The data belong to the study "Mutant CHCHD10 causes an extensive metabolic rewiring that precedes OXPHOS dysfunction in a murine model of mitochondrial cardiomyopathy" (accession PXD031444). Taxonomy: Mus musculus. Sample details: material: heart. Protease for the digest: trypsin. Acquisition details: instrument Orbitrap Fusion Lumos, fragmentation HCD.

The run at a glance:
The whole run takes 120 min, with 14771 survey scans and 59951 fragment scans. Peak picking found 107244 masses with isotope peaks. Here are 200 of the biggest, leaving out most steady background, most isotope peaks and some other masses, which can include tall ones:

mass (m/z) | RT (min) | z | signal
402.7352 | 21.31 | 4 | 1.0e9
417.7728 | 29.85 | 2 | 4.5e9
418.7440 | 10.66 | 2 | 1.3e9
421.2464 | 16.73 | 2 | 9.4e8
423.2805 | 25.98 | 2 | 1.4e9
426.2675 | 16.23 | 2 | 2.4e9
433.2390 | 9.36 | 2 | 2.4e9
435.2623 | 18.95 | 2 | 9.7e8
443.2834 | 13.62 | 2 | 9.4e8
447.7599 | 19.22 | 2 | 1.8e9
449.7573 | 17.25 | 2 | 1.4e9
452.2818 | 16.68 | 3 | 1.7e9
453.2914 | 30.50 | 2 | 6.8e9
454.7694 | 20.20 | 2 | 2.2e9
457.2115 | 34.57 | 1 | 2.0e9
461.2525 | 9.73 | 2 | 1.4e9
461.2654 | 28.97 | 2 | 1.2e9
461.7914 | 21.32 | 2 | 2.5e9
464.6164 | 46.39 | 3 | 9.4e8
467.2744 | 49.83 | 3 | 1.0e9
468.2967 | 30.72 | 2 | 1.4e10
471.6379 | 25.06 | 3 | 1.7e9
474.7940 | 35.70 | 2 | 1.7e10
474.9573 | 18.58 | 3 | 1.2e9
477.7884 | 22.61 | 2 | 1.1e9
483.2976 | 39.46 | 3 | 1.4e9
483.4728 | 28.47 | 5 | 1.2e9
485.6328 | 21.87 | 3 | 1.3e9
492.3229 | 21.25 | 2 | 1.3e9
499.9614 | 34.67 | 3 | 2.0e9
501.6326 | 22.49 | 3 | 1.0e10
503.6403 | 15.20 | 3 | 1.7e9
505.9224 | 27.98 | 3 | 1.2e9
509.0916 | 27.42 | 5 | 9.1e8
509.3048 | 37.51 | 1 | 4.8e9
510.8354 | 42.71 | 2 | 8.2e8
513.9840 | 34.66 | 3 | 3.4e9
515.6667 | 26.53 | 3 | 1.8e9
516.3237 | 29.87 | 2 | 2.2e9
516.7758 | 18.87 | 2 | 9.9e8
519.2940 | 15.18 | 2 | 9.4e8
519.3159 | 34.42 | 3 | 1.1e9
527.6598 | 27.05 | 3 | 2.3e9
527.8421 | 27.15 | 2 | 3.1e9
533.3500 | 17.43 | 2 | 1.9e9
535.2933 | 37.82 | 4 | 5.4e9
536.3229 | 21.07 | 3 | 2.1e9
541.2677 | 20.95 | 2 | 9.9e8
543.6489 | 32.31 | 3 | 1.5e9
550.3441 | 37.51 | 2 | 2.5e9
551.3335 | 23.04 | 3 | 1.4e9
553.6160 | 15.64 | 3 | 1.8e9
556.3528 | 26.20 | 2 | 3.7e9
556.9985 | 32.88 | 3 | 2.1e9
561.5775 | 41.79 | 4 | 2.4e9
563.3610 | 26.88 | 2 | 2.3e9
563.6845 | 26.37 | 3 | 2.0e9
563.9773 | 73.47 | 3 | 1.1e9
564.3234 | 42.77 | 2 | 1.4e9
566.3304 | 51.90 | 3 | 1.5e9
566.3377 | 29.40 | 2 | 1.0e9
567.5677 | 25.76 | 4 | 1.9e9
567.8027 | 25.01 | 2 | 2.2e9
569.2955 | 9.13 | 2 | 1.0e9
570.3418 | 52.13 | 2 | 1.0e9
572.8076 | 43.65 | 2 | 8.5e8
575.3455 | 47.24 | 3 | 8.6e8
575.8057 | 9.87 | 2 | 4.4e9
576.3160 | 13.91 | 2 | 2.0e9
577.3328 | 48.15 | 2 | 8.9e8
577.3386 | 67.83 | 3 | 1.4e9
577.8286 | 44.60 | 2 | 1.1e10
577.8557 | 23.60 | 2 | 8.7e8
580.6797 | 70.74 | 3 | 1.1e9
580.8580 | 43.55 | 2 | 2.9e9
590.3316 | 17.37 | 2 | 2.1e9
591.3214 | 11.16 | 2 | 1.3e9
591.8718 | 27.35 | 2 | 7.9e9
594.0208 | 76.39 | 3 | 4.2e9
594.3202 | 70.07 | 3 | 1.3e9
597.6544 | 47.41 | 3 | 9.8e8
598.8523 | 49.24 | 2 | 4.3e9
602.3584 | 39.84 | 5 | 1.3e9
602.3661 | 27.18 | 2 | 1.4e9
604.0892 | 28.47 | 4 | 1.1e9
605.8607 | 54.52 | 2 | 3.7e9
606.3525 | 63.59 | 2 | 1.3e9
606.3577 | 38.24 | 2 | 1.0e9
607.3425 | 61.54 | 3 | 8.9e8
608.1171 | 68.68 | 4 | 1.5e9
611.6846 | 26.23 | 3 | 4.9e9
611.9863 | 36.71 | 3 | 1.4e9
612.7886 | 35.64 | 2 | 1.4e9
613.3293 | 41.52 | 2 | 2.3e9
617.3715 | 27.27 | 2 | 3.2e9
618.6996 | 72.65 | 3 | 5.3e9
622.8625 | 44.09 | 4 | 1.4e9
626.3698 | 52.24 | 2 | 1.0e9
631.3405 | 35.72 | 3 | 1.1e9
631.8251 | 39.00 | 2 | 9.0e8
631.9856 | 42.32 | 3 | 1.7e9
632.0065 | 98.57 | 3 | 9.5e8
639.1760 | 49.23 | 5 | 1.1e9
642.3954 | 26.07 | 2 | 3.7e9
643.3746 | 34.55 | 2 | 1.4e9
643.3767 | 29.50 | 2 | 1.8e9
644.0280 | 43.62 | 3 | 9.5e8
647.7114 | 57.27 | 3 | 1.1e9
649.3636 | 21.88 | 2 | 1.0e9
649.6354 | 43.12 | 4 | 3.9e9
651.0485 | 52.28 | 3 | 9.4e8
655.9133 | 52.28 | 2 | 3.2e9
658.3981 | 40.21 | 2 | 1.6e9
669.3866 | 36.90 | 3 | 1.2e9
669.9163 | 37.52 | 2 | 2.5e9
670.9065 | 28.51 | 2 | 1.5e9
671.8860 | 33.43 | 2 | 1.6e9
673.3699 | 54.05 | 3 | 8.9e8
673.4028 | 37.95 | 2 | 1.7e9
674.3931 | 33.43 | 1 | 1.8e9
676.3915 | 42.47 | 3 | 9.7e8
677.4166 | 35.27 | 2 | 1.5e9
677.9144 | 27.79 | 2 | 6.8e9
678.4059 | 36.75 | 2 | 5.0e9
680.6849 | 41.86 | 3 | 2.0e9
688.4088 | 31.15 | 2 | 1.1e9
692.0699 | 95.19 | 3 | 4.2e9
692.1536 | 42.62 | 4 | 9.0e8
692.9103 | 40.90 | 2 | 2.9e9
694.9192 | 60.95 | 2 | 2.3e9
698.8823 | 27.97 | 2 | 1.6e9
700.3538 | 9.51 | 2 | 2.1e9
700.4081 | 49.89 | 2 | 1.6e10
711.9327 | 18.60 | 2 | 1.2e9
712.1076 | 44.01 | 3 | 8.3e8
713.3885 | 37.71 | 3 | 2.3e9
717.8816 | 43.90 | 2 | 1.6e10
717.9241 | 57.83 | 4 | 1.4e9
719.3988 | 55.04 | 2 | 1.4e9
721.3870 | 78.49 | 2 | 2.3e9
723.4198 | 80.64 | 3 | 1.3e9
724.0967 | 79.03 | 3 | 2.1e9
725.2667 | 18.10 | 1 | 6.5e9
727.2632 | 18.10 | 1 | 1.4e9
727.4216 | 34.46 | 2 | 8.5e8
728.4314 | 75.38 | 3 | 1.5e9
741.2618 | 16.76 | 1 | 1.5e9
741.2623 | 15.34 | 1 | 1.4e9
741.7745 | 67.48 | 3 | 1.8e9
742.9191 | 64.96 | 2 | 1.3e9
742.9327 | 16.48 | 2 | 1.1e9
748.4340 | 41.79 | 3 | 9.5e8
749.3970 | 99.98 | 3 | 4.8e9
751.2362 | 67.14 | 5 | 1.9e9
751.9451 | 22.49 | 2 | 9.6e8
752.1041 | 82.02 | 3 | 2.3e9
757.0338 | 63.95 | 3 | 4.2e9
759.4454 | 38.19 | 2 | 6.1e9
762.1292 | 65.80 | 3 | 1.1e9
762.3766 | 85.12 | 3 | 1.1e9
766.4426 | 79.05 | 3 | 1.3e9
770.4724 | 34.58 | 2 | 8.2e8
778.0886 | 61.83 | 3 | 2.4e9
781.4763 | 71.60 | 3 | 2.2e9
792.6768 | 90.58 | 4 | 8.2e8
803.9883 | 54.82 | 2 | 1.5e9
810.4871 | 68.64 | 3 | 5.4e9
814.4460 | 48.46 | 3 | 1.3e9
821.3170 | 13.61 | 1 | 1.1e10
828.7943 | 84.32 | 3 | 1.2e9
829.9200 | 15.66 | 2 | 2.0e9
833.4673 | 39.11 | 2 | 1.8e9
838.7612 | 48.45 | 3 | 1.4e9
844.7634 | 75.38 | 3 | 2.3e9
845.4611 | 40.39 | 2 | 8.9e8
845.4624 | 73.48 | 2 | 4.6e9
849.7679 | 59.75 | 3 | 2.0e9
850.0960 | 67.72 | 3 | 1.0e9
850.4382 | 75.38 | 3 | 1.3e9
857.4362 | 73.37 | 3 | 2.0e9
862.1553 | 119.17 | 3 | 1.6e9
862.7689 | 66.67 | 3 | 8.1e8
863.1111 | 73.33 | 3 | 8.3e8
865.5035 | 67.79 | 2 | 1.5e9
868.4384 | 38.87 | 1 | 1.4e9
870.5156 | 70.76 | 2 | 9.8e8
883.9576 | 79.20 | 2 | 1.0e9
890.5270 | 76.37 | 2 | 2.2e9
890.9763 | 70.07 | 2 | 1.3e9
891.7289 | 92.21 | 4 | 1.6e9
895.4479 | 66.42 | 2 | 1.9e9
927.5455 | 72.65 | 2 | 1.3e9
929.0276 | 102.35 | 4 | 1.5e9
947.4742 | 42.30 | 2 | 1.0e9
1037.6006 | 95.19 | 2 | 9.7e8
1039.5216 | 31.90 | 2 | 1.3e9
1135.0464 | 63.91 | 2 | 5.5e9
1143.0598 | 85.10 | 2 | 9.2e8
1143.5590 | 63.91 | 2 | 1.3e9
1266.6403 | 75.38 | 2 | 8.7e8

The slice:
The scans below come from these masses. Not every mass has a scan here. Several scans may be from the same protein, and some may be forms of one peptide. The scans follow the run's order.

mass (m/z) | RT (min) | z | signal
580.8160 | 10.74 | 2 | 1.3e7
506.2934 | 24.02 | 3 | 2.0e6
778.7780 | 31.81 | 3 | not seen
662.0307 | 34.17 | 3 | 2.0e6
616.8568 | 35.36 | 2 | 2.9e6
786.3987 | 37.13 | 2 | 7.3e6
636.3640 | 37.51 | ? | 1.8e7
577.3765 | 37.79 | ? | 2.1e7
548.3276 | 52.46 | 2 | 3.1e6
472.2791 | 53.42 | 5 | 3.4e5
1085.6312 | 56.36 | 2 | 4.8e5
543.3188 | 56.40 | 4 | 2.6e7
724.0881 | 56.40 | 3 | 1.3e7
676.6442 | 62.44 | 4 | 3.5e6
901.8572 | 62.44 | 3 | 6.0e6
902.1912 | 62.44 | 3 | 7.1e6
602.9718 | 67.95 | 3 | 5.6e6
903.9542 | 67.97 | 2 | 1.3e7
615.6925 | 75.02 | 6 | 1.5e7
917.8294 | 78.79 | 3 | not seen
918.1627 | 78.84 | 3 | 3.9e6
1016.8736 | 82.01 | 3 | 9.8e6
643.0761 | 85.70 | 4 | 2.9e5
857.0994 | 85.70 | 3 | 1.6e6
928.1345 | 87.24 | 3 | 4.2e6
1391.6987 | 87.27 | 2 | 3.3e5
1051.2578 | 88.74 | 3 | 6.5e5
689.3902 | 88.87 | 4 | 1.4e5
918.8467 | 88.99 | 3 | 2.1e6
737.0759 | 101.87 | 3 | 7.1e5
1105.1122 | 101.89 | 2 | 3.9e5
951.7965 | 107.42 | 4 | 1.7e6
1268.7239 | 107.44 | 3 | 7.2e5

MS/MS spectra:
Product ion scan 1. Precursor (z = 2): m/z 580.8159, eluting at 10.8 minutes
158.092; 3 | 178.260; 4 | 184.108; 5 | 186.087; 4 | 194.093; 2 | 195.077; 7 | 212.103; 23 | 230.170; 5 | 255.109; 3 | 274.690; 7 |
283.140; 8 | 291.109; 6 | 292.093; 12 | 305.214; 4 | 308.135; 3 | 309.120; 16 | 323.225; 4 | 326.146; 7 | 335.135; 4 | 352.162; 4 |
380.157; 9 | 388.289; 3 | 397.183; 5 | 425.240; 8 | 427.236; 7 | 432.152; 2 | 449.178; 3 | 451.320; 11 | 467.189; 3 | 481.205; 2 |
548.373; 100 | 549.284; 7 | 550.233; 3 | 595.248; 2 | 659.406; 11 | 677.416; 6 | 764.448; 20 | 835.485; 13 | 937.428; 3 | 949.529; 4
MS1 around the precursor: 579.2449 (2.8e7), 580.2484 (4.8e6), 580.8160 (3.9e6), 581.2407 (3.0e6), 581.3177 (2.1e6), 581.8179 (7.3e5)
What each peak is: y1 +K(tmtpro) = 451.320 | y2 +P = 548.373 | y3 +E = 677.416 | y4 +S = 764.448 | y5 +A = 835.485 | y6 +N = 949.529 | b2 +NP = 212.103 | b3 +N = 326.146 | b4 +A = 397.183 | y3-H2O = 659.406 | b2-H2O = 194.093 | b2-NH3 = 195.077 | b3-H2O = 308.135 | b3-NH3 = 309.120 | b4-NH3 = 380.157 | b5-NH3 = 467.189 | b6-H2O = 595.248 | a2 = 184.108 | int. NA-CO = 158.092 | int. NA = 186.087 | int. PNA = 283.140 | whole tag = 305.214
Match: NPNASEPK(tmtpro), probability 99%
Protein: Sodium/potassium-transporting ATPase subunit alpha-1 (Atp1a1, Q8VDN2)

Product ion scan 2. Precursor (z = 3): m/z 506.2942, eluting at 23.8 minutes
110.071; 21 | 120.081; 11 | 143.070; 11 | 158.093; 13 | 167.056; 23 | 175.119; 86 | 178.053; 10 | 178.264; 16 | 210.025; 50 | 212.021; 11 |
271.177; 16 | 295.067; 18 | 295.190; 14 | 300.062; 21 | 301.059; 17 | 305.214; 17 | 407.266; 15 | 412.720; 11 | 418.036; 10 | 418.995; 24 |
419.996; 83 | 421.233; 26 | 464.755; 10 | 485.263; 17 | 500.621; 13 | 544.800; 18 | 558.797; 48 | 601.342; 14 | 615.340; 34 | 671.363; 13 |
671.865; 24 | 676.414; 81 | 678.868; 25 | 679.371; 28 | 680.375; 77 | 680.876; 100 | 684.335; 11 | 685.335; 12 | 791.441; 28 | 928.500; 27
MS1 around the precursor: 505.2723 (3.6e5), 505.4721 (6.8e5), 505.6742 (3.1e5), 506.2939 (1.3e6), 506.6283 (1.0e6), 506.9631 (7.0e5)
What each peak is: y1 +R = 175.119 | y6 = 676.414 | y7 +D = 791.441 | y8 +H = 928.500 | y8 2+ = 464.755 | b2 2+ +(tmtpro)-QR = 295.190 | b4 2+ +HD = 421.233 | b6 2+ +GA = 485.263 | b7 2+ +F = 558.797 | b8 2+ +L = 615.340 | y1-NH3 = 158.093 | y2-NH3 = 271.177 | b4-NH3 2+ = 412.720 | parent-NH3 3+ = 500.621 | imm H = 110.071 | imm F = 120.081 | whole tag = 305.214
Match: (tmtpro)-QRHDGAFLIR, probability 99%
Protein: Growth factor receptor-bound protein 2 (Grb2, Q60631)

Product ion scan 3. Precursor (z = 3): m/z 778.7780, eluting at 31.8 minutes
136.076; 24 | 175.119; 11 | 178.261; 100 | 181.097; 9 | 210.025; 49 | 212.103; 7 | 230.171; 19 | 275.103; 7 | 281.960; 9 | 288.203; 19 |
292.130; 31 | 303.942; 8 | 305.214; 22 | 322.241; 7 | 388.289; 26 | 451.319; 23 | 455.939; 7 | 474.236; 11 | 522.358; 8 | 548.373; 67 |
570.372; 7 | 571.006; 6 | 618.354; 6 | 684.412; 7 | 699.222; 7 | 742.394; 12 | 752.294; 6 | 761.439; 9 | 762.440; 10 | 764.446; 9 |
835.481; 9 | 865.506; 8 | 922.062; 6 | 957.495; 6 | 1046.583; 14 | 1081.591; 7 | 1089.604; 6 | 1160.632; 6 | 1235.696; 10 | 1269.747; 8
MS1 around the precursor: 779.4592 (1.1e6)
Relative to scan 1, this peptide measures about 1173.69 Da heavier. Shared peaks include scan 1's y1, y2, y4 and y5.
What each peak is: y1 +K(tmtpro) = 451.319 | y2 +P = 548.373 | y4 +SE = 764.446 | y5 +A = 835.481 | y7 +PN = 1046.583 | y8 +N = 1160.632 | y10 2+ +HK(tmtpro) = 865.506 | b2 +YQ = 292.130 | b6 = 742.394 | b2-NH3 = 275.103 | b4-H2O = 474.236 | int. HK(tmtpro)N = 684.412 | imm Y = 136.076 | whole tag = 305.214
Match: YQLSIHK(tmtpro)NPNASEPK(tmtpro), probability 99%
Protein: Sodium/potassium-transporting ATPase subunit alpha-1 (Atp1a1, Q8VDN2)

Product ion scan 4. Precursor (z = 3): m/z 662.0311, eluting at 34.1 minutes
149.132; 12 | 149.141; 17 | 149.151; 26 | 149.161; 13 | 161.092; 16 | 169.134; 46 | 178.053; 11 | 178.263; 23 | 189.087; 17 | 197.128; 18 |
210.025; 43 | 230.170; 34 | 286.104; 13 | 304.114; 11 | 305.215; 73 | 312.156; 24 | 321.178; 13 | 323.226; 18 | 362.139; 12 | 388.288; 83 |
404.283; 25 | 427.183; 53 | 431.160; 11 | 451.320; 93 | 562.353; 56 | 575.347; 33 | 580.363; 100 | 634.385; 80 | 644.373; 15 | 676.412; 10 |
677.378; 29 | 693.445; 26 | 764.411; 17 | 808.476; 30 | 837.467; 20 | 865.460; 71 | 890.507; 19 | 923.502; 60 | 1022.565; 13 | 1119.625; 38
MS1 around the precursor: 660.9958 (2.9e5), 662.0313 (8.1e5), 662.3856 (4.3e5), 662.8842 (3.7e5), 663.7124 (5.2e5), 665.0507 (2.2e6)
What each peak is: y1 +K(tmtpro) = 451.320 | y2 +E = 580.363 | y3 +I = 693.445 | y4 +D = 808.476 | y5 +D = 923.502 | y6 +V = 1022.565 | y7 +P = 1119.625 | b2 +TS = 189.087 | b3 +D = 304.114 | b5 +EK(tmtpro) = 865.460 | y2-H2O = 562.353 | b3-H2O = 286.104 | a2 = 161.092 | a5 = 837.467 | int. PV-CO = 169.134 | int. PV = 197.128 | int. PVD = 312.156 | int. PVDD = 427.183 | int. DEK(tmtpro) = 677.378 | int. SDEK(tmtpro) = 764.411 | whole tag = 305.215
Match: TSDEK(tmtpro)PVDDIEK(tmtpro), probability 99%
Protein: Large ribosomal subunit protein uL1m (Mrpl1, Q99N96)

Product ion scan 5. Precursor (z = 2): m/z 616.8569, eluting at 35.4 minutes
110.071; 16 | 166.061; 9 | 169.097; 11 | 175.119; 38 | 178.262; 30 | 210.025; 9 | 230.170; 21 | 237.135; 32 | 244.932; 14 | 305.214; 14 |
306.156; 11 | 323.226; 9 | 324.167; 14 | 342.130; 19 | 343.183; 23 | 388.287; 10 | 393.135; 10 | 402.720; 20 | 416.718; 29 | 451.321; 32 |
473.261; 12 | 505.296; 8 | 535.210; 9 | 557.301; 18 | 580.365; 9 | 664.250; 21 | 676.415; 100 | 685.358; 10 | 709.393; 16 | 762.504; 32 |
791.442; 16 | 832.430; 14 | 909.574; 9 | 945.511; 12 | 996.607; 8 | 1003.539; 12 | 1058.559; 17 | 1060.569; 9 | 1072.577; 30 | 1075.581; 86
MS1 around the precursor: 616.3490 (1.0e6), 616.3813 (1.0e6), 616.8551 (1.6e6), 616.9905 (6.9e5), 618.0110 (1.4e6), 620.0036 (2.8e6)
Relative to scan 2, this peptide measures about 284.16 Da lighter. Recurring here: scan 2's y1, y6 and y7. Shifted by that mass, divided by the ion's charge: that scan's b6 2+ to 343.183 (b4 2+ here), b7 2+ to 416.718 (b5 2+ here), b8 2+ to 473.261 (b6 2+ here).
What each peak is: y1 +R = 175.119 | y6 = 676.415 | y7 +D = 791.442 | b2 +(tmtpro)-HD = 557.301 | b4 +GA = 685.358 | b4 2+ = 343.183 | b5 +F = 832.430 | b5 2+ = 416.718 | b6 +L = 945.511 | b6 2+ = 473.261 | imm H = 110.071 | whole tag = 305.214
Match: (tmtpro)-HDGAFLIR, probability 99%
Protein: Growth factor receptor-bound protein 2 (Grb2, Q60631)

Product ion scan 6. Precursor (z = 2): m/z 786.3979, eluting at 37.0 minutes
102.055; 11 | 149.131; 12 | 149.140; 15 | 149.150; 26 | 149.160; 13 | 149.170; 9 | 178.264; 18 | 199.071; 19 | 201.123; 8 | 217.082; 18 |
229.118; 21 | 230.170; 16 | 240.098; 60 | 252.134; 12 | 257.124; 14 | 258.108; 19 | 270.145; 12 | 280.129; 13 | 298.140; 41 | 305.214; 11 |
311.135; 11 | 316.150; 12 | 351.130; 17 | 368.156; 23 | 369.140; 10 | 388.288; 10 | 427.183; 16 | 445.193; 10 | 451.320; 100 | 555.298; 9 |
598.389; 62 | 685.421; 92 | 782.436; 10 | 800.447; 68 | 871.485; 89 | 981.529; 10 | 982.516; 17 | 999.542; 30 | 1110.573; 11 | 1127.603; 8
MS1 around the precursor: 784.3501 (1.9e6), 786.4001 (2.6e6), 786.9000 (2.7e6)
What each peak is: y1 +K(tmtpro) = 451.320 | y2 +F = 598.389 | y3 +S = 685.421 | y4 +D = 800.447 | y5 +A = 871.485 | y6 +Q = 999.542 | y7 +Q = 1127.603 | b2 +ES = 217.082 | b3 +V = 316.150 | b4 +E = 445.193 | y4-H2O = 782.436 | y6-H2O = 981.529 | y6-NH3 = 982.516 | y7-NH3 = 1110.573 | y7-H2O 2+ = 555.298 | b2-H2O = 199.071 | b3-H2O = 298.140 | b4-H2O = 427.183 | a1 = 102.055 | int. VE-CO = 201.123 | int. VE = 229.118 | int. EQ-H2O = 240.098 | int. QQ = 257.124 | int. EQ = 258.108 | whole tag = 305.214
Match: ESVEQQADSFK(tmtpro), probability 99%
Protein: Dynamin-like GTPase OPA1, mitochondrial (Opa1, P58281)

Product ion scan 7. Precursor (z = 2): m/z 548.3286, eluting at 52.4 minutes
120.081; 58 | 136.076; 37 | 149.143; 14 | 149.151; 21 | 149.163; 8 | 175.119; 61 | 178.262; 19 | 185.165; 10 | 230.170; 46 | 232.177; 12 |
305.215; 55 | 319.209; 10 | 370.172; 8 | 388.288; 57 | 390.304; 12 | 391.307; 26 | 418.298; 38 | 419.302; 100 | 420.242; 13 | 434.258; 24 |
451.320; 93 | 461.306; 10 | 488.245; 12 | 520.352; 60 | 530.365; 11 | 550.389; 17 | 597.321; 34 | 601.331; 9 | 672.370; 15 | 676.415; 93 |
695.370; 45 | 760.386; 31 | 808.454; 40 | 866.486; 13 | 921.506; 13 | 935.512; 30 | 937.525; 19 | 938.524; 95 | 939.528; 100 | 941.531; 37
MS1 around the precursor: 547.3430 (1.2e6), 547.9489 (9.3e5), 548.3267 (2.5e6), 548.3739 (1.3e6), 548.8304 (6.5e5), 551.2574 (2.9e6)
What each peak is: y1 +R = 175.119 | y6 = 676.415 | b1 +(tmtpro)-D = 420.242 | b4 +GAF = 695.370 | b5 +L = 808.454 | imm F = 120.081 | whole tag = 305.215
Match: (tmtpro)-DGAFLIR, probability 30%; (tmtpro)-DGAFLLR, probability 5%; something else, probability 65%
The I/L forms fit the peaks equally well.
Protein: Growth factor receptor-bound protein 2 (Grb2, Q60631) (or a close relative), if the peptide is right

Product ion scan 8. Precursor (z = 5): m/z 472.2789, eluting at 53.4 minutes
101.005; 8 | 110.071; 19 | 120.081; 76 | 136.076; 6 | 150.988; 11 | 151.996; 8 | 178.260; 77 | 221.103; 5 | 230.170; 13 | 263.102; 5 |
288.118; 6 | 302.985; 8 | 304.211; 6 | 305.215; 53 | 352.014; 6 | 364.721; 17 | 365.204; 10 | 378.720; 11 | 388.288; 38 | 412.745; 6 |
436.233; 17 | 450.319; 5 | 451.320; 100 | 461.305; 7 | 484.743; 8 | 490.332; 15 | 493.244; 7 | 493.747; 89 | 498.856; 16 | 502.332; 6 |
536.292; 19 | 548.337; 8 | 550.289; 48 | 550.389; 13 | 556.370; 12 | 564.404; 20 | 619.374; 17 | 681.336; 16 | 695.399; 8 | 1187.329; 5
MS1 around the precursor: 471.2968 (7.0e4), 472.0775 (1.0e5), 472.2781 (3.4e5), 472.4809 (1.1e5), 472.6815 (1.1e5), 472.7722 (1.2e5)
What each peak is: y1 +K(tmtpro) = 451.320 | y2 +L = 564.404 | y3 2+ +K(tmtpro) = 498.856 | y4 2+ +D = 556.370 | b2 +GK(tmtpro) = 490.332 | b3 +E = 619.374 | b4 2+ +H = 378.720 | b5 2+ +D = 436.233 | b6 2+ +D = 493.747 | b7 2+ +I = 550.289 | b9 2+ +FD = 681.336 | b6-H2O 2+ = 484.743 | int. FD = 263.102 | int. DK(tmtpro) = 548.337 | imm H = 110.071 | imm F = 120.081 | whole tag = 305.215
Match: GK(tmtpro)EHDDIFDK(tmtpro)LK(tmtpro), probability 99%
Protein: Dynamin-like GTPase OPA1, mitochondrial (Opa1, P58281)

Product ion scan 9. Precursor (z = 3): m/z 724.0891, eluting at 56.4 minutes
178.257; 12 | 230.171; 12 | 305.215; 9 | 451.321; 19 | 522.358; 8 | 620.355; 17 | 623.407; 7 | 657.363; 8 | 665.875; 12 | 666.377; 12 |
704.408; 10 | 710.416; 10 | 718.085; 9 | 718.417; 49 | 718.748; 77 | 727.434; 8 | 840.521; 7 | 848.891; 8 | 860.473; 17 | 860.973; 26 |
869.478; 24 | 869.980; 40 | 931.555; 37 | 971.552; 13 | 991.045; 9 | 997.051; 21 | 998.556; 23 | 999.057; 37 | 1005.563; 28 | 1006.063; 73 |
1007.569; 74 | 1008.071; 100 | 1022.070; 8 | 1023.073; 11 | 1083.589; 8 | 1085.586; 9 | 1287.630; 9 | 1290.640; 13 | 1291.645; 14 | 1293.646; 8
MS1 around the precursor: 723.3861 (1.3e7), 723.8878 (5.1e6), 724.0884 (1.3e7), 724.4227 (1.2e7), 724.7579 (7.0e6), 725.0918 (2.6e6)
What each peak is: y1 +K(tmtpro) = 451.321 | y3 +FE = 727.434 | y4 +L = 840.521 | y7 2+ +RNE = 620.355 | b5 = 931.555 | b8 2+ +RNE = 665.875 | b11 2+ +LFE = 860.473 | b8-NH3 2+ = 657.363 | parent-H2O 3+ = 718.085 | parent-NH3 3+ = 718.417 | whole tag = 305.215 | b8 2+ isotope = 666.377 | parent-NH3 3+ isotope = 718.748 | b11 2+ isotope = 860.973
Match: (tmtpro)-LRELDRNELFEK(tmtpro), probability 90%
Protein: Dynamin-like GTPase OPA1, mitochondrial (Opa1, P58281)

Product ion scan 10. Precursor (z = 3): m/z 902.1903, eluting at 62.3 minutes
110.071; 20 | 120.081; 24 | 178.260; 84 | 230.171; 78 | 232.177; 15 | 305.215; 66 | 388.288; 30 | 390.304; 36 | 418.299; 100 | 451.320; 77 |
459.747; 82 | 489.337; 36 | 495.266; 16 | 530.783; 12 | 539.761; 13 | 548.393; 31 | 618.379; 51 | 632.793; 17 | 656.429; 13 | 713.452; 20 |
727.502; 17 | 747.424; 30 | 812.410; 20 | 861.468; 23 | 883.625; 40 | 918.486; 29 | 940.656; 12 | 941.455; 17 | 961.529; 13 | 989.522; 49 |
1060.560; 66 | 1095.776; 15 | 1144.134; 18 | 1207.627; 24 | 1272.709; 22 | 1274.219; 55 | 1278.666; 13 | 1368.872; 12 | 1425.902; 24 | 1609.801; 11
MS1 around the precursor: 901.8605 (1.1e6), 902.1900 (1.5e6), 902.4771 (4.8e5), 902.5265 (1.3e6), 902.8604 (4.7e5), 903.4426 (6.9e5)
What each peak is: y1 +K(tmtpro) = 451.320 | y2 +K(tmtpro) = 883.625 | y4 +LV = 1095.776 | y4 2+ = 548.393 | y6 2+ +TD = 656.429 | y7 +G = 1368.872 | y8 +G = 1425.902 | y8 2+ = 713.452 | b1 +(tmtpro)-I = 418.299 | b2 +A = 489.337 | b3 +E = 618.379 | b4 +E = 747.424 | b5 +N = 861.468 | b6 +G = 918.486 | b7 +A = 989.522 | b8 +A = 1060.560 | b9 +F = 1207.627 | b10 +A = 1278.666 | a1 = 390.304 | a7 = 961.529 | imm F = 120.081 | whole tag = 305.215
Match: (tmtpro)-IAEENGAAFAGGTDLVK(tmtpro)K(tmtpro) with an M+1 precursor, probability 99%
Protein: Large ribosomal subunit protein uL1m (Mrpl1, Q99N96)

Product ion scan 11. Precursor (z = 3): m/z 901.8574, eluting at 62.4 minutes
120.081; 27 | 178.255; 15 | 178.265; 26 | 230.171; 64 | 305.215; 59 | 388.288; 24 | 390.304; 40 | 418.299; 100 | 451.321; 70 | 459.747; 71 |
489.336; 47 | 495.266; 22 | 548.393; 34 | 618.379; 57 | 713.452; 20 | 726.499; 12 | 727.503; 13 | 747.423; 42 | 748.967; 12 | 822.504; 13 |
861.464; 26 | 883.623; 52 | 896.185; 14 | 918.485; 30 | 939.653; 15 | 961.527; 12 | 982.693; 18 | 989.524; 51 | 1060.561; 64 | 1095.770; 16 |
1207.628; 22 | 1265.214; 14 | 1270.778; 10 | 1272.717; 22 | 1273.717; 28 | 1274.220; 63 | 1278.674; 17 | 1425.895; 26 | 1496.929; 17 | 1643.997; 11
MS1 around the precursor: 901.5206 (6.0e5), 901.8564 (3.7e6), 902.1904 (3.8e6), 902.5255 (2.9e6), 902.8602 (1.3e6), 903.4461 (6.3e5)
What each peak is: y1 +K(tmtpro) = 451.321 | y2 +K(tmtpro) = 883.623 | y3 +V = 982.693 | y4 +L = 1095.770 | y4 2+ = 548.393 | y8 = 1425.895 | y8 2+ = 713.452 | y9 +A = 1496.929 | y9 2+ = 748.967 | y10 +F = 1643.997 | y10 2+ = 822.504 | b1 +(tmtpro)-I = 418.299 | b2 +A = 489.336 | b3 +E = 618.379 | b4 +E = 747.423 | b5 +N = 861.464 | b6 +G = 918.485 | b7 +A = 989.524 | b8 +A = 1060.561 | b9 +F = 1207.628 | b10 +A = 1278.674 | a1 = 390.304 | a7 = 961.527 | parent-NH3 3+ = 896.185 | imm F = 120.081 | whole tag = 305.215
Match: (tmtpro)-IAEENGAAFAGGTDLVK(tmtpro)K(tmtpro), probability 99%
Protein: Large ribosomal subunit protein uL1m (Mrpl1, Q99N96)

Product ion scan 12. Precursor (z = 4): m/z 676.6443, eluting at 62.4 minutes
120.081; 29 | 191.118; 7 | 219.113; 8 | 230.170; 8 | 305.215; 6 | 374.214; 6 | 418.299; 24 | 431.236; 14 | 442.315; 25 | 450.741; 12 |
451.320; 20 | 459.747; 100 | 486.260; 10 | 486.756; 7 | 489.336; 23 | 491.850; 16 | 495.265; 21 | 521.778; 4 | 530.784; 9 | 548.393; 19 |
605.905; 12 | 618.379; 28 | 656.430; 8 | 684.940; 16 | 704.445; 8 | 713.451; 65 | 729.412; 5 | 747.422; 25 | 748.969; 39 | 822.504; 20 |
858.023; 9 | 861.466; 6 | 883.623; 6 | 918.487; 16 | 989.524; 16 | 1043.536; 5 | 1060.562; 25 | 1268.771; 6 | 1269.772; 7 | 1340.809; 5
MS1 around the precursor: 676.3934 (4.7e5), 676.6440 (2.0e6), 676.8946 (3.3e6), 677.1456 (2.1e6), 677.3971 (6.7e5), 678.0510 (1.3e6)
The same neutral mass as scan 11, at another charge and at about the same time. Recurring here: scan 11's b7, b8, y1, y2, y4 2+, y8 2+, y9 2+ and y10 2+.
What each peak is: y1 +K(tmtpro) = 451.320 | y2 +K(tmtpro) = 883.623 | y2 2+ = 442.315 | y3 2+ +V = 491.850 | y4 2+ +L = 548.393 | y5 2+ +D = 605.905 | y6 2+ +T = 656.430 | y7 2+ +G = 684.940 | y8 2+ +G = 713.451 | y9 2+ +A = 748.969 | y10 2+ +F = 822.504 | y11 2+ +A = 858.023 | b1 +(tmtpro)-I = 418.299 | b2 +A = 489.336 | b3 +E = 618.379 | b4 +E = 747.422 | b5 +N = 861.466 | b6 +G = 918.487 | b7 +A = 989.524 | b8 +A = 1060.562 | y8-H2O 2+ = 704.445 | b4-H2O = 729.412 | b8-NH3 = 1043.536 | int. AF-CO = 191.118 | int. AF = 219.113 | imm F = 120.081 | whole tag = 305.215
Match: (tmtpro)-IAEENGAAFAGGTDLVK(tmtpro)K(tmtpro), probability 99%
Protein: Large ribosomal subunit protein uL1m (Mrpl1, Q99N96)

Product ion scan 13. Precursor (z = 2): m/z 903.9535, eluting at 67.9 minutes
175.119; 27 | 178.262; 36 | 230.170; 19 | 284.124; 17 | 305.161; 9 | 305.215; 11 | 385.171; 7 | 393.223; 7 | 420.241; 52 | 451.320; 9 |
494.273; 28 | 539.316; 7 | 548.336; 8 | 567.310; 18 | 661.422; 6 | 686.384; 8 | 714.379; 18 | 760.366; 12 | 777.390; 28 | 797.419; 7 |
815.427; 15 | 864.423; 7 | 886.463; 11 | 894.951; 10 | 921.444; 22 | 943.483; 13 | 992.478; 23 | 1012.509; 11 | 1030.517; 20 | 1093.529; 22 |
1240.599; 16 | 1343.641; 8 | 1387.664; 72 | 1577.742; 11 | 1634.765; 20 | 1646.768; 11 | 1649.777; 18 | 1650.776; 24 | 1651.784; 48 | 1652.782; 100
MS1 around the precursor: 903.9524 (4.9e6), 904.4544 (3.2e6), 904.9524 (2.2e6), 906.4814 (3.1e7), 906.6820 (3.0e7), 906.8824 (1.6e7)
What each peak is: y1 +R = 175.119 | y3 +AF = 393.223 | y4 +T = 494.273 | y7 +PGE = 777.390 | y8 +S = 864.423 | y9 +G = 921.444 | y10 +A = 992.478 | y11 +T = 1093.529 | y12 +F = 1240.599 | y13 +F = 1387.664 | b1 +(tmtpro)-D = 420.241 | b2 +F = 567.310 | b3 +F = 714.379 | b4 +T = 815.427 | b5 +A = 886.463 | b6 +G = 943.483 | b7 +S = 1030.517 | y2-NH3 = 305.161 | y7-NH3 = 760.366 | b4-H2O = 797.419 | b7-H2O = 1012.509 | a2 = 539.316 | a3 = 686.384 | parent-H2O 2+ = 894.951 | int. PGE = 284.124 | int. PGET = 385.171 | whole tag = 305.215
Match: (tmtpro)-DFFTAGSPGETAFR, probability 99%
Protein: Dynamin-like GTPase OPA1, mitochondrial (Opa1, P58281)

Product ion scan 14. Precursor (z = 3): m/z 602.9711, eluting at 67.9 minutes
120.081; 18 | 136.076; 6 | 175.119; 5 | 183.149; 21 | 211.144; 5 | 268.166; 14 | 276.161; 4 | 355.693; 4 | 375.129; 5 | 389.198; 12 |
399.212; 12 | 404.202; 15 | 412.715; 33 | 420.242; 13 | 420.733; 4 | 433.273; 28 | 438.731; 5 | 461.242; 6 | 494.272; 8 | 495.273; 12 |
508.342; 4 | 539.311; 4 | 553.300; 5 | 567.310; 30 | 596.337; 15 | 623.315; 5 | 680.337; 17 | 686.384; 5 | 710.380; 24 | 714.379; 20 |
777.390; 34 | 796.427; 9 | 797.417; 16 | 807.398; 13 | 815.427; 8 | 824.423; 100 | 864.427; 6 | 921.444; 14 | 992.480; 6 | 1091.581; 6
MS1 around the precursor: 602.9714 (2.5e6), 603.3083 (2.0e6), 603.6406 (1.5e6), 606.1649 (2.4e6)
Same neutral mass as scan 13, at another charge and at about the same time. Recurring here: scan 13's b3, b4, y1, y4, y7, y8, y9 and y10.
What each peak is: y1 +R = 175.119 | y4 +TAF = 494.272 | y5 +E = 623.315 | y6 +G = 680.337 | y7 +P = 777.390 | y7 2+ = 389.198 | y8 +S = 864.427 | y9 +G = 921.444 | y10 +A = 992.480 | b1 +(tmtpro)-D = 420.242 | b2 +F = 567.310 | b3 +F = 714.379 | b4 +T = 815.427 | b4-H2O = 797.417 | a2 = 539.311 | a3 = 686.384 | imm F = 120.081
Match: (tmtpro)-DFFTAGSPGETAFR, probability 99%
Protein: Dynamin-like GTPase OPA1, mitochondrial (Opa1, P58281)

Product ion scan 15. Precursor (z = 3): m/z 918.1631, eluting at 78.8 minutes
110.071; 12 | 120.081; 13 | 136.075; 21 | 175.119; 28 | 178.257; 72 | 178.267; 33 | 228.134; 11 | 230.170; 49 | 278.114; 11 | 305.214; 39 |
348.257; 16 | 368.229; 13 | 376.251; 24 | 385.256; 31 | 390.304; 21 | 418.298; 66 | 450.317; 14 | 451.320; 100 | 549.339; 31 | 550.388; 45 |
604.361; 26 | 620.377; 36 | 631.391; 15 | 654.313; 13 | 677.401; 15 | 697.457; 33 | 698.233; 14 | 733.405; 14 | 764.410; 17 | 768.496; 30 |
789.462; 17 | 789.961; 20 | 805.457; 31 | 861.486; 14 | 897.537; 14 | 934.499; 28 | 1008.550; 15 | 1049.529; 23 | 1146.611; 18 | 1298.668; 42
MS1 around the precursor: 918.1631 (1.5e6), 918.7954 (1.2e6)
What each peak is: y1 +R = 175.119 | y3 +PL = 385.256 | y5 +FV = 631.391 | y7 +TE = 861.486 | y8 +F = 1008.550 | y10 2+ +K(tmtpro)H = 789.462 | b1 +(tmtpro)-A = 376.251 | b3 +LD = 604.361 | b4 +E = 733.405 | y3-NH3 = 368.229 | a1 = 348.257 | imm H = 110.071 | imm F = 120.081 | imm Y = 136.075 | whole tag = 305.214 | y10 2+ isotope = 789.961
Match: (tmtpro)-ALDEYYDK(tmtpro)HFTEFVPLR with an M+1 precursor, probability 99%
Protein: V-type proton ATPase catalytic subunit A (Atp6v1a, P50516)

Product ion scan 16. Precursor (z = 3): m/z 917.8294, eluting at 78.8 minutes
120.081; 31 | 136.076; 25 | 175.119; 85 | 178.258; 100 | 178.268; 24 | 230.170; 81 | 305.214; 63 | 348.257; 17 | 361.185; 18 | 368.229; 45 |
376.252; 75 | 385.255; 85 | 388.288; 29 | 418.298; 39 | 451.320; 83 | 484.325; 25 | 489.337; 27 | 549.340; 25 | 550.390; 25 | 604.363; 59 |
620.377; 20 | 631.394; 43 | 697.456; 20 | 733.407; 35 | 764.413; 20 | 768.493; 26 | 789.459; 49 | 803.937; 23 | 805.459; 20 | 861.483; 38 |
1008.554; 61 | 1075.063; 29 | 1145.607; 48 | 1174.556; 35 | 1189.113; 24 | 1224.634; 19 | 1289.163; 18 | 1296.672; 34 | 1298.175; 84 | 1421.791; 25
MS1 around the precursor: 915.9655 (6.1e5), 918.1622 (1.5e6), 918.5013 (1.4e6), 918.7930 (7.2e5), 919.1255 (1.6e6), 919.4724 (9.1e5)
What each peak is: y1 +R = 175.119 | y3 +PL = 385.255 | y4 +V = 484.325 | y5 +F = 631.394 | y7 +TE = 861.483 | y8 +F = 1008.554 | y9 +H = 1145.607 | y10 2+ +K(tmtpro) = 789.459 | b1 +(tmtpro)-A = 376.252 | b2 +L = 489.337 | b3 +D = 604.363 | b4 +E = 733.407 | b7 +YYD = 1174.556 | b8 2+ +K(tmtpro) = 803.937 | y3-NH3 = 368.229 | a1 = 348.257 | imm F = 120.081 | imm Y = 136.076 | whole tag = 305.214
Match: (tmtpro)-ALDEYYDK(tmtpro)HFTEFVPLR, probability 99%
Protein: V-type proton ATPase catalytic subunit A (Atp6v1a, P50516)
Looks chimeric with: (tmtpro)-LMAGQEDSNGC(cam)INYEAFVK(tmtpro)/3 at m/z 918.80, with y1 = 451.320 | b2 = 549.340 | y2 = 550.390 | b3 = 620.377 | y3 = 697.456 | y4 = 768.493 | b5 = 805.459

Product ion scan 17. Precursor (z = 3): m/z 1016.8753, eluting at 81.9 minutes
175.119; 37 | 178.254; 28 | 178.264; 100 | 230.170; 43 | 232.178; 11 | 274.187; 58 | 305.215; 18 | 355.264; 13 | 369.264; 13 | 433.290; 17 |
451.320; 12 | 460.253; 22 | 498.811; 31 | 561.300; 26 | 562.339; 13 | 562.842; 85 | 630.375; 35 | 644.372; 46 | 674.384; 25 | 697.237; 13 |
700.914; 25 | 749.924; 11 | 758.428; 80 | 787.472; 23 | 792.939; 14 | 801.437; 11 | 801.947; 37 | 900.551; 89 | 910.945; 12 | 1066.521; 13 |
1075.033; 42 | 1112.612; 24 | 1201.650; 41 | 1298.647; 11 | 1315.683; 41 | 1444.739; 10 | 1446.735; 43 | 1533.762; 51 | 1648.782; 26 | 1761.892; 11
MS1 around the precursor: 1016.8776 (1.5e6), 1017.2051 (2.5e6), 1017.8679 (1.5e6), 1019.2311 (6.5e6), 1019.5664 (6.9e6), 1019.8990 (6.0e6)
What each peak is: y1 +R = 175.119 | y2 +V = 274.187 | y4 +GE = 460.253 | y5 +T = 561.300 | y6 +L = 674.384 | y7 +L = 787.472 | y8 +L = 900.551 | y11 +GED = 1201.650 | y12 +N = 1315.683 | y13 +M = 1446.735 | y14 +S = 1533.762 | y15 +D = 1648.782 | y16 +L = 1761.892 | b1 2+ +(tmtpro)-K(tmtpro) = 369.264 | b2 2+ +Q = 433.290 | b3 2+ +M = 498.811 | b4 2+ +Q = 562.842 | b5 2+ +Y = 644.372 | b6 2+ +L = 700.914 | b7 2+ +D = 758.428 | b8 2+ +S = 801.947 | b13 2+ = 1075.033 | y12-NH3 = 1298.647 | b7-NH3 2+ = 749.924 | b8-H2O 2+ = 792.939 | b13-NH3 2+ = 1066.521 | whole tag = 305.215
Match: (tmtpro)-K(tmtpro)QMQYLDSMNGEDLLLTGEVR, probability 99%
Protein: Ubiquinol-cytochrome c reductase complex assembly factor 1 (Uqcc1, Q9CWU6)

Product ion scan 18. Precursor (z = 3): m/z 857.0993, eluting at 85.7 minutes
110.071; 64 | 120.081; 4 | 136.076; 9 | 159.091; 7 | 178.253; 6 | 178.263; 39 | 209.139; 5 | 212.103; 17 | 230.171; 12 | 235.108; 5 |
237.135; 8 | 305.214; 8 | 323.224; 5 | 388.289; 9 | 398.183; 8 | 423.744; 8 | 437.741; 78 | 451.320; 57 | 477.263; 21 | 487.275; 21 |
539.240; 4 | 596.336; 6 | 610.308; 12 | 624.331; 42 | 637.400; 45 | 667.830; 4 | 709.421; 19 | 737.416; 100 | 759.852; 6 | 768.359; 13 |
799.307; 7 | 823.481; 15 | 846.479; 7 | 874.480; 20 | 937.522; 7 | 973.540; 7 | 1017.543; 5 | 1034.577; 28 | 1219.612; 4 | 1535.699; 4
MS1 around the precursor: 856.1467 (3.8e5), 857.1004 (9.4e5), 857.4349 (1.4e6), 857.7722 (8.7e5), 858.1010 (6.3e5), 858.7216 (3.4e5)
What each peak is: y1 +K(tmtpro) = 451.320 | y2 +W = 637.400 | y3 +W = 823.481 | y4 +N = 937.522 | y5 +P = 1034.577 | b2 +(tmtpro)-GD = 477.263 | b3 +F = 624.331 | b4 +I = 737.416 | b5 +H = 874.480 | b5 2+ = 437.741 | b6 +V = 973.540 | b6 2+ = 487.275 | b8 +MD = 1219.612 | b8 2+ = 610.308 | b11 2+ +NSD = 768.359 | y5-NH3 = 1017.543 | b11-NH3 2+ = 759.852 | a3 = 596.336 | a4 = 709.421 | a5 = 846.479 | int. HV-CO = 209.139 | int. PN = 212.103 | int. HV = 237.135 | int. PNW = 398.183 | imm H = 110.071 | imm F = 120.081 | imm W = 159.091 | whole tag = 305.214
Match: (tmtpro)-GDFIHVMDNSDPNWWK(tmtpro), probability 99%
Protein: Growth factor receptor-bound protein 2 (Grb2, Q60631)

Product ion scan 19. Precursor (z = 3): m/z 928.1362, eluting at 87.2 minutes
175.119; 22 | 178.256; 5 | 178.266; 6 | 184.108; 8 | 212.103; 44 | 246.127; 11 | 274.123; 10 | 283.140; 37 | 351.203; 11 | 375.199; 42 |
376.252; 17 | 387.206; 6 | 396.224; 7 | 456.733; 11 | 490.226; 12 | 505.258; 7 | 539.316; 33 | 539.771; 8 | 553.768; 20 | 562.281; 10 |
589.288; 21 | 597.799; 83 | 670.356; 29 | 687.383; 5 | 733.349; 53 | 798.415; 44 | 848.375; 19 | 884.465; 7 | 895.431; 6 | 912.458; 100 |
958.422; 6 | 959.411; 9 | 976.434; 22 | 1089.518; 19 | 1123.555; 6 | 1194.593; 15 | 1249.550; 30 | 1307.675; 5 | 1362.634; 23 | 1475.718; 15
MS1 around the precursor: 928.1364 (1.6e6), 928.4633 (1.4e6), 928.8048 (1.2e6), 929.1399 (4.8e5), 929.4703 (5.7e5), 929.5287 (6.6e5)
What each peak is: y1 +R = 175.119 | y3 +AE = 375.199 | y4 +D = 490.226 | y7 +GSV = 733.349 | y8 +D = 848.375 | y9 +Q = 976.434 | y10 +I = 1089.518 | y11 +C(cam) = 1249.550 | y12 +L = 1362.634 | y13 +I = 1475.718 | b1 +(tmtpro)-A = 376.252 | b2 +Y = 539.316 | b3 +M = 670.356 | b4 +Q = 798.415 | b5 +N = 912.458 | b7 +PN = 1123.555 | b8 +A = 1194.593 | b9 +I = 1307.675 | y9-H2O = 958.422 | y9-NH3 = 959.411 | b5-NH3 = 895.431 | a5 = 884.465 | int. NP-CO = 184.108 | int. NP = 212.103 | int. LC(cam)-CO = 246.127 | int. LC(cam) = 274.123 | int. PNA = 283.140 | int. ILC(cam) = 387.206 | int. PNAI = 396.224
Match: (tmtpro)-AYMQNPNAIILC(cam)IQDGSVDAER, probability 99%
Protein: Dynamin-like GTPase OPA1, mitochondrial (Opa1, P58281)

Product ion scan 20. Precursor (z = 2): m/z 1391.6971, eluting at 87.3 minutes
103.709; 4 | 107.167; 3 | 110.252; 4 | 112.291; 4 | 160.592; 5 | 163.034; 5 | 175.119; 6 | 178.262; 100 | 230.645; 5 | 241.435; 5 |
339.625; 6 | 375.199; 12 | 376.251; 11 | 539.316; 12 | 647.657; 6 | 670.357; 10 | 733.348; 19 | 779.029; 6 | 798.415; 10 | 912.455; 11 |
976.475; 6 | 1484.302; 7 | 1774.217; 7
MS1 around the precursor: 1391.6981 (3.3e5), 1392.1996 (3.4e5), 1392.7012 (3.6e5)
Same neutral mass as scan 19, in a different charge state and at about the same time. Recurring here: that scan's b1, b2, b3, b4, b5, y1, y3 and y7.
What each peak is: y1 +R = 175.119 | y3 +AE = 375.199 | y7 = 733.348 | b1 +(tmtpro)-A = 376.251 | b2 +Y = 539.316 | b3 +M = 670.357 | b4 +Q = 798.415 | b5 +N = 912.455
Match: (tmtpro)-AYMQNPNAIILC(cam)IQDGSVDAER, probability 90%
Protein: Dynamin-like GTPase OPA1, mitochondrial (Opa1, P58281)

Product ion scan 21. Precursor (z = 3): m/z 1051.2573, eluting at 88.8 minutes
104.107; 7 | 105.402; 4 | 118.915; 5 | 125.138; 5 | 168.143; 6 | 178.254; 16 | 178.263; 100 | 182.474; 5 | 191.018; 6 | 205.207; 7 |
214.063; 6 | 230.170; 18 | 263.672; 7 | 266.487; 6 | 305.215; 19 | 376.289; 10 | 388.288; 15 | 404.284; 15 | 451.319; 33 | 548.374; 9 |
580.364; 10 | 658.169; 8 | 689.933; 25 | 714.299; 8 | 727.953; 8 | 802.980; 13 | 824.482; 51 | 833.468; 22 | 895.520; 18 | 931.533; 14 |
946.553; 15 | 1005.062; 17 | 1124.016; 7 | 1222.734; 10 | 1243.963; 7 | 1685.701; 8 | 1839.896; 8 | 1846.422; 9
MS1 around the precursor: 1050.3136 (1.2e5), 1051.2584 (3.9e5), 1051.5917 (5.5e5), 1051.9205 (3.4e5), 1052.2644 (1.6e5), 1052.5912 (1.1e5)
What each peak is: y1 +K(tmtpro) = 451.319 | y2 +E = 580.364 | y4 +PF = 824.482 | y5 +A = 895.520 | b1 +(tmtpro)-V = 404.284 | b5 = 833.468 | b6 +I = 946.553 | b7 2+ +K(tmtpro) = 689.933 | b9 2+ +PE = 802.980 | b11 2+ +QE = 931.533 | b12 2+ +F = 1005.062 | a1 = 376.289 | whole tag = 305.215
Match: (tmtpro)-VNESVIK(tmtpro)PEQEFFTAPFEK(tmtpro), probability 99%
Protein: Anoctamin-6 (Ano6, Q6P9J9)

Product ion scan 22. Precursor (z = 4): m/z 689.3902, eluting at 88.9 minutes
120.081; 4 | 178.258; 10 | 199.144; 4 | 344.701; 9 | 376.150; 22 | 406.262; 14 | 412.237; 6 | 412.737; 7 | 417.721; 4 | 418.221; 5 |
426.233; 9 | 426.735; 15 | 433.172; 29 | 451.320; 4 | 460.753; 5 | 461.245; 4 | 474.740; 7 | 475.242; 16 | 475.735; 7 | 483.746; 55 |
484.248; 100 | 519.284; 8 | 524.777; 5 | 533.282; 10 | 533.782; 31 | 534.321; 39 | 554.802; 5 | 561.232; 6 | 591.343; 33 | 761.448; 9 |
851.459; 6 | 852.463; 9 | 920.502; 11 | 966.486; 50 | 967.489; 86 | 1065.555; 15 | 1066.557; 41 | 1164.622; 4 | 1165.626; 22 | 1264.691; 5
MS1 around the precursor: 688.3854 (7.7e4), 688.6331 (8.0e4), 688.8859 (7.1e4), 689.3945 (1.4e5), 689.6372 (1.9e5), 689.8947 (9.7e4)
What each peak is: y1 +K(tmtpro) = 451.320 | y5 = 920.502 | y5 2+ = 460.753 | b5 = 761.448 | imm F = 120.081
Match: (tmtpro)-INSAAFEAVVVTNTIPQEDK(tmtpro), probability 60%; something else, probability 40%
Protein: Ribose-phosphate pyrophosphokinase 2 (Prps2, Q9CS42), if the peptide is right

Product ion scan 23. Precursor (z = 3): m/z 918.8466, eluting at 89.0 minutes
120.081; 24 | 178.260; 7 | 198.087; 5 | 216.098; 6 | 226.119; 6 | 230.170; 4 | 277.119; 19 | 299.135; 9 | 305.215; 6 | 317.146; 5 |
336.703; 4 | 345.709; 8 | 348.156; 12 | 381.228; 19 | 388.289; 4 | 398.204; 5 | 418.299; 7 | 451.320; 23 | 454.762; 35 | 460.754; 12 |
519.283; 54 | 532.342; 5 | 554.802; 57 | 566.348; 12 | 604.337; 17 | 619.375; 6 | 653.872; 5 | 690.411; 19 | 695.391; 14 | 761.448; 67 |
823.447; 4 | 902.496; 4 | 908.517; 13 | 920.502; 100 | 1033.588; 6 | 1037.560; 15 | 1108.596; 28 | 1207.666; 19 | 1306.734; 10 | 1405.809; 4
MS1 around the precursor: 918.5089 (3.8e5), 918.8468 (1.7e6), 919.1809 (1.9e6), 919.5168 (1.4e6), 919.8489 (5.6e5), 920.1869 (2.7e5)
What each peak is: y1 +K(tmtpro) = 451.320 | y2 +D = 566.348 | y3 +E = 695.391 | y4 +Q = 823.447 | y5 +P = 920.502 | y5 2+ = 460.754 | y6 +I = 1033.588 | b1 +(tmtpro)-I = 418.299 | b2 +N = 532.342 | b3 +S = 619.375 | b4 +A = 690.411 | b5 +A = 761.448 | b6 +F = 908.517 | b7 +E = 1037.560 | b8 +A = 1108.596 | b9 +V = 1207.666 | b10 +V = 1306.734 | b11 +V = 1405.809 | y5-H2O = 902.496 | int. TN-H2O = 198.087 | int. TN = 216.098 | int. PQ = 226.119 | int. FE = 277.119 | int. TNT-H2O = 299.135 | int. TNT = 317.146 | int. AFE = 348.156 | imm F = 120.081 | whole tag = 305.215
Match: (tmtpro)-INSAAFEAVVVTNTIPQEDK(tmtpro), probability 99%
Protein: Ribose-phosphate pyrophosphokinase 2 (Prps2, Q9CS42)

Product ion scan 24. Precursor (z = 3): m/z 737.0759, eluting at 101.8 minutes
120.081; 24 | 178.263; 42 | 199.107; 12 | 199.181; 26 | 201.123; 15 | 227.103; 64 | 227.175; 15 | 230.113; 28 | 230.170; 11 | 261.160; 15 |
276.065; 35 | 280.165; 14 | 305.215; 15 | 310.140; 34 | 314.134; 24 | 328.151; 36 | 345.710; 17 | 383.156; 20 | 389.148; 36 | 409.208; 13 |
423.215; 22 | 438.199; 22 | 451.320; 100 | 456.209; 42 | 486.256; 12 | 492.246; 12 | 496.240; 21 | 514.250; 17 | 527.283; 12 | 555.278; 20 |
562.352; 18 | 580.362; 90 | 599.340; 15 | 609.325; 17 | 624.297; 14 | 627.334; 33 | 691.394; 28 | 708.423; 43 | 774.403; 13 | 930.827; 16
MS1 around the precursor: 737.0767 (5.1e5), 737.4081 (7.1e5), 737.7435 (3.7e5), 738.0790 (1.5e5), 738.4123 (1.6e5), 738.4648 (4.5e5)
What each peak is: y1 +K(tmtpro) = 451.320 | y2 +E = 580.362 | y3 +Q = 708.423 | b2 +IL = 227.175 | b6 = 627.334 | y2-H2O = 562.352 | y3-NH3 = 691.394 | y3-H2O 2+ = 345.710 | b6-H2O = 609.325 | a2 = 199.181 | a6 = 599.340 | int. PES = 314.134 | int. LC(cam)D = 389.148 | int. PESSI = 514.250 | imm F = 120.081 | whole tag = 305.215
Match: ILPESSILFLC(cam)DLQEK(tmtpro), probability 90%
Protein: Isochorismatase domain-containing protein 2A (Isoc2a, P85094)

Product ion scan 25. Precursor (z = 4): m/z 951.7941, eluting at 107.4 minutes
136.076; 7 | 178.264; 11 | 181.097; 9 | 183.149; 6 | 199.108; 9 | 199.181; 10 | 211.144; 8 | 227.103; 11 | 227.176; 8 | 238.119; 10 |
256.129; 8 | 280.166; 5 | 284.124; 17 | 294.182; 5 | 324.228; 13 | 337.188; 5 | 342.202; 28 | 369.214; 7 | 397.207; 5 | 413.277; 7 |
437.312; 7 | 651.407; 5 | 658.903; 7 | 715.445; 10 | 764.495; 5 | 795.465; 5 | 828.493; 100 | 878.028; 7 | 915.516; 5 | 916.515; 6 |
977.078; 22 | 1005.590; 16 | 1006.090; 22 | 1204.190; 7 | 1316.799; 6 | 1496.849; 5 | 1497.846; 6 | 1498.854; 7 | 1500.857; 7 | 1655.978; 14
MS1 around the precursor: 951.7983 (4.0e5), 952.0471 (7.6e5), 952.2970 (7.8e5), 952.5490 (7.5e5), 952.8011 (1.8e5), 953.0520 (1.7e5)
What each peak is: y10 = 1316.799 | y10 2+ = 658.903 | y11 2+ +L = 715.445 | y13 +PE = 1655.978 | y13 2+ = 828.493 | y14 2+ +V = 878.028 | y16 2+ +PT = 977.078 | y17 2+ +G = 1005.590 | b2 +LL = 227.176 | b3 +D = 342.202 | b6 +VPI = 651.407 | b7 +L = 764.495 | a2 = 199.181 | int. PT-H2O = 181.097 | int. PI-CO = 183.149 | int. PT = 199.108 | int. PI = 211.144 | int. PE = 227.103 | int. GPT-H2O = 238.119 | int. GPT = 256.129 | int. PEG = 284.124 | int. PIL = 324.228 | int. LGPT = 369.214 | int. PEGL = 397.207 | int. PILL = 437.312 | imm Y = 136.076 | y17 2+ isotope = 1006.090
Match: LLDVPILLTEQYPEGLGPTVPELGAQGIRPVSK(tmtpro), probability 90%
Protein: Isochorismatase domain-containing protein 2A (Isoc2a, P85094)

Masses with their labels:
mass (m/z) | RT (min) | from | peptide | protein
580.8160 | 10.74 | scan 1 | NPNASEPK(tmtpro) | Atp1a1
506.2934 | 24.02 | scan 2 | (tmtpro)-QRHDGAFLIR | Grb2
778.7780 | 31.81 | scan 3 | YQLSIHK(tmtpro)NPNASEPK(tmtpro) | Atp1a1
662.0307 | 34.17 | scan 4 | TSDEK(tmtpro)PVDDIEK(tmtpro) | Mrpl1
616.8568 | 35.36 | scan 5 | (tmtpro)-HDGAFLIR | Grb2
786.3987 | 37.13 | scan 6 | ESVEQQADSFK(tmtpro) | Opa1
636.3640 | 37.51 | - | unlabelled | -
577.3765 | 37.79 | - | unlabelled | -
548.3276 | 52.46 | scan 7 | (tmtpro)-DGAFLIR (only a guess) | Grb2 (or a close relative), if the peptide is right
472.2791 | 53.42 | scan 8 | GK(tmtpro)EHDDIFDK(tmtpro)LK(tmtpro) | Opa1
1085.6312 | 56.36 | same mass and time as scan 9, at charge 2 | (tmtpro)-LRELDRNELFEK(tmtpro) | Opa1
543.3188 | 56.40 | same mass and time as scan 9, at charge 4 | (tmtpro)-LRELDRNELFEK(tmtpro) | Opa1
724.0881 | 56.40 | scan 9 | (tmtpro)-LRELDRNELFEK(tmtpro) | Opa1
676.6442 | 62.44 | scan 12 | (tmtpro)-IAEENGAAFAGGTDLVK(tmtpro)K(tmtpro) | Mrpl1
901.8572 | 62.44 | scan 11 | (tmtpro)-IAEENGAAFAGGTDLVK(tmtpro)K(tmtpro) | Mrpl1
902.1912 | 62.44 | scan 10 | (tmtpro)-IAEENGAAFAGGTDLVK(tmtpro)K(tmtpro) with an M+1 precursor | Mrpl1
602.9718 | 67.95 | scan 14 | (tmtpro)-DFFTAGSPGETAFR | Opa1
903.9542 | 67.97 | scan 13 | (tmtpro)-DFFTAGSPGETAFR | Opa1
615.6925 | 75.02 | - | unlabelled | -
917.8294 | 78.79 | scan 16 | (tmtpro)-ALDEYYDK(tmtpro)HFTEFVPLR | Atp6v1a
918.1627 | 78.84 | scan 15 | (tmtpro)-ALDEYYDK(tmtpro)HFTEFVPLR with an M+1 precursor | Atp6v1a
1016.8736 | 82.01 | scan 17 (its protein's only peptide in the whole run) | (tmtpro)-K(tmtpro)QMQYLDSMNGEDLLLTGEVR | Uqcc1 (rests on one peptide)
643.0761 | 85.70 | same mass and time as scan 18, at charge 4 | (tmtpro)-GDFIHVMDNSDPNWWK(tmtpro) | Grb2
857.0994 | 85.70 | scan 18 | (tmtpro)-GDFIHVMDNSDPNWWK(tmtpro) | Grb2
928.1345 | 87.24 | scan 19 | (tmtpro)-AYMQNPNAIILC(cam)IQDGSVDAER | Opa1
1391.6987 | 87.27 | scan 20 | (tmtpro)-AYMQNPNAIILC(cam)IQDGSVDAER | Opa1
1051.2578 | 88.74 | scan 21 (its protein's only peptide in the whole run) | (tmtpro)-VNESVIK(tmtpro)PEQEFFTAPFEK(tmtpro) | Ano6 (rests on one peptide)
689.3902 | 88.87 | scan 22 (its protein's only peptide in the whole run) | (tmtpro)-INSAAFEAVVVTNTIPQEDK(tmtpro) (uncertain) | Prps2, if the peptide is right (rests on one peptide)
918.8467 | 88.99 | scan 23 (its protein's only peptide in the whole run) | (tmtpro)-INSAAFEAVVVTNTIPQEDK(tmtpro) | Prps2 (rests on one peptide)
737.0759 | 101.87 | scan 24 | ILPESSILFLC(cam)DLQEK(tmtpro) | Isoc2a
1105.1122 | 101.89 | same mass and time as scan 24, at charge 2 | ILPESSILFLC(cam)DLQEK(tmtpro) | Isoc2a
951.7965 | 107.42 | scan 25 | LLDVPILLTEQYPEGLGPTVPELGAQGIRPVSK(tmtpro) | Isoc2a
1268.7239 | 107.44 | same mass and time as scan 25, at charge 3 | LLDVPILLTEQYPEGLGPTVPELGAQGIRPVSK(tmtpro) | Isoc2a

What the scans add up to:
- Scans 1 and 3: 2 peptides of Sodium/potassium-transporting ATPase subunit alpha-1 (Atp1a1, Q8VDN2). These scans cover residues 488-502 of its 1023 residues.
- Scans 2, 5 and 18: 3 peptides of Growth factor receptor-bound protein 2 (Grb2, Q60631). These scans cover residues 77-86 and 180-195 of its 217 residues. Scan 7 may belong here too.
- Scans 4, 10, 11 and 12: 2 peptides of Large ribosomal subunit protein uL1m (Mrpl1, Q99N96). These scans cover residues 65-76 and 174-191 of its 336 residues.
- Scans 6, 8, 9, 13, 14, 19 and 20: 5 peptides of Dynamin-like GTPase OPA1, mitochondrial (Opa1, P58281). These scans cover residues 181-194, 424-445, 558-568, 585-596 and 690-701 of its 960 residues.
- Scans 24 and 25: 2 peptides of Isochorismatase domain-containing protein 2A (Isoc2a, P85094). These scans cover residues 11-26 and 50-82 of its 206 residues.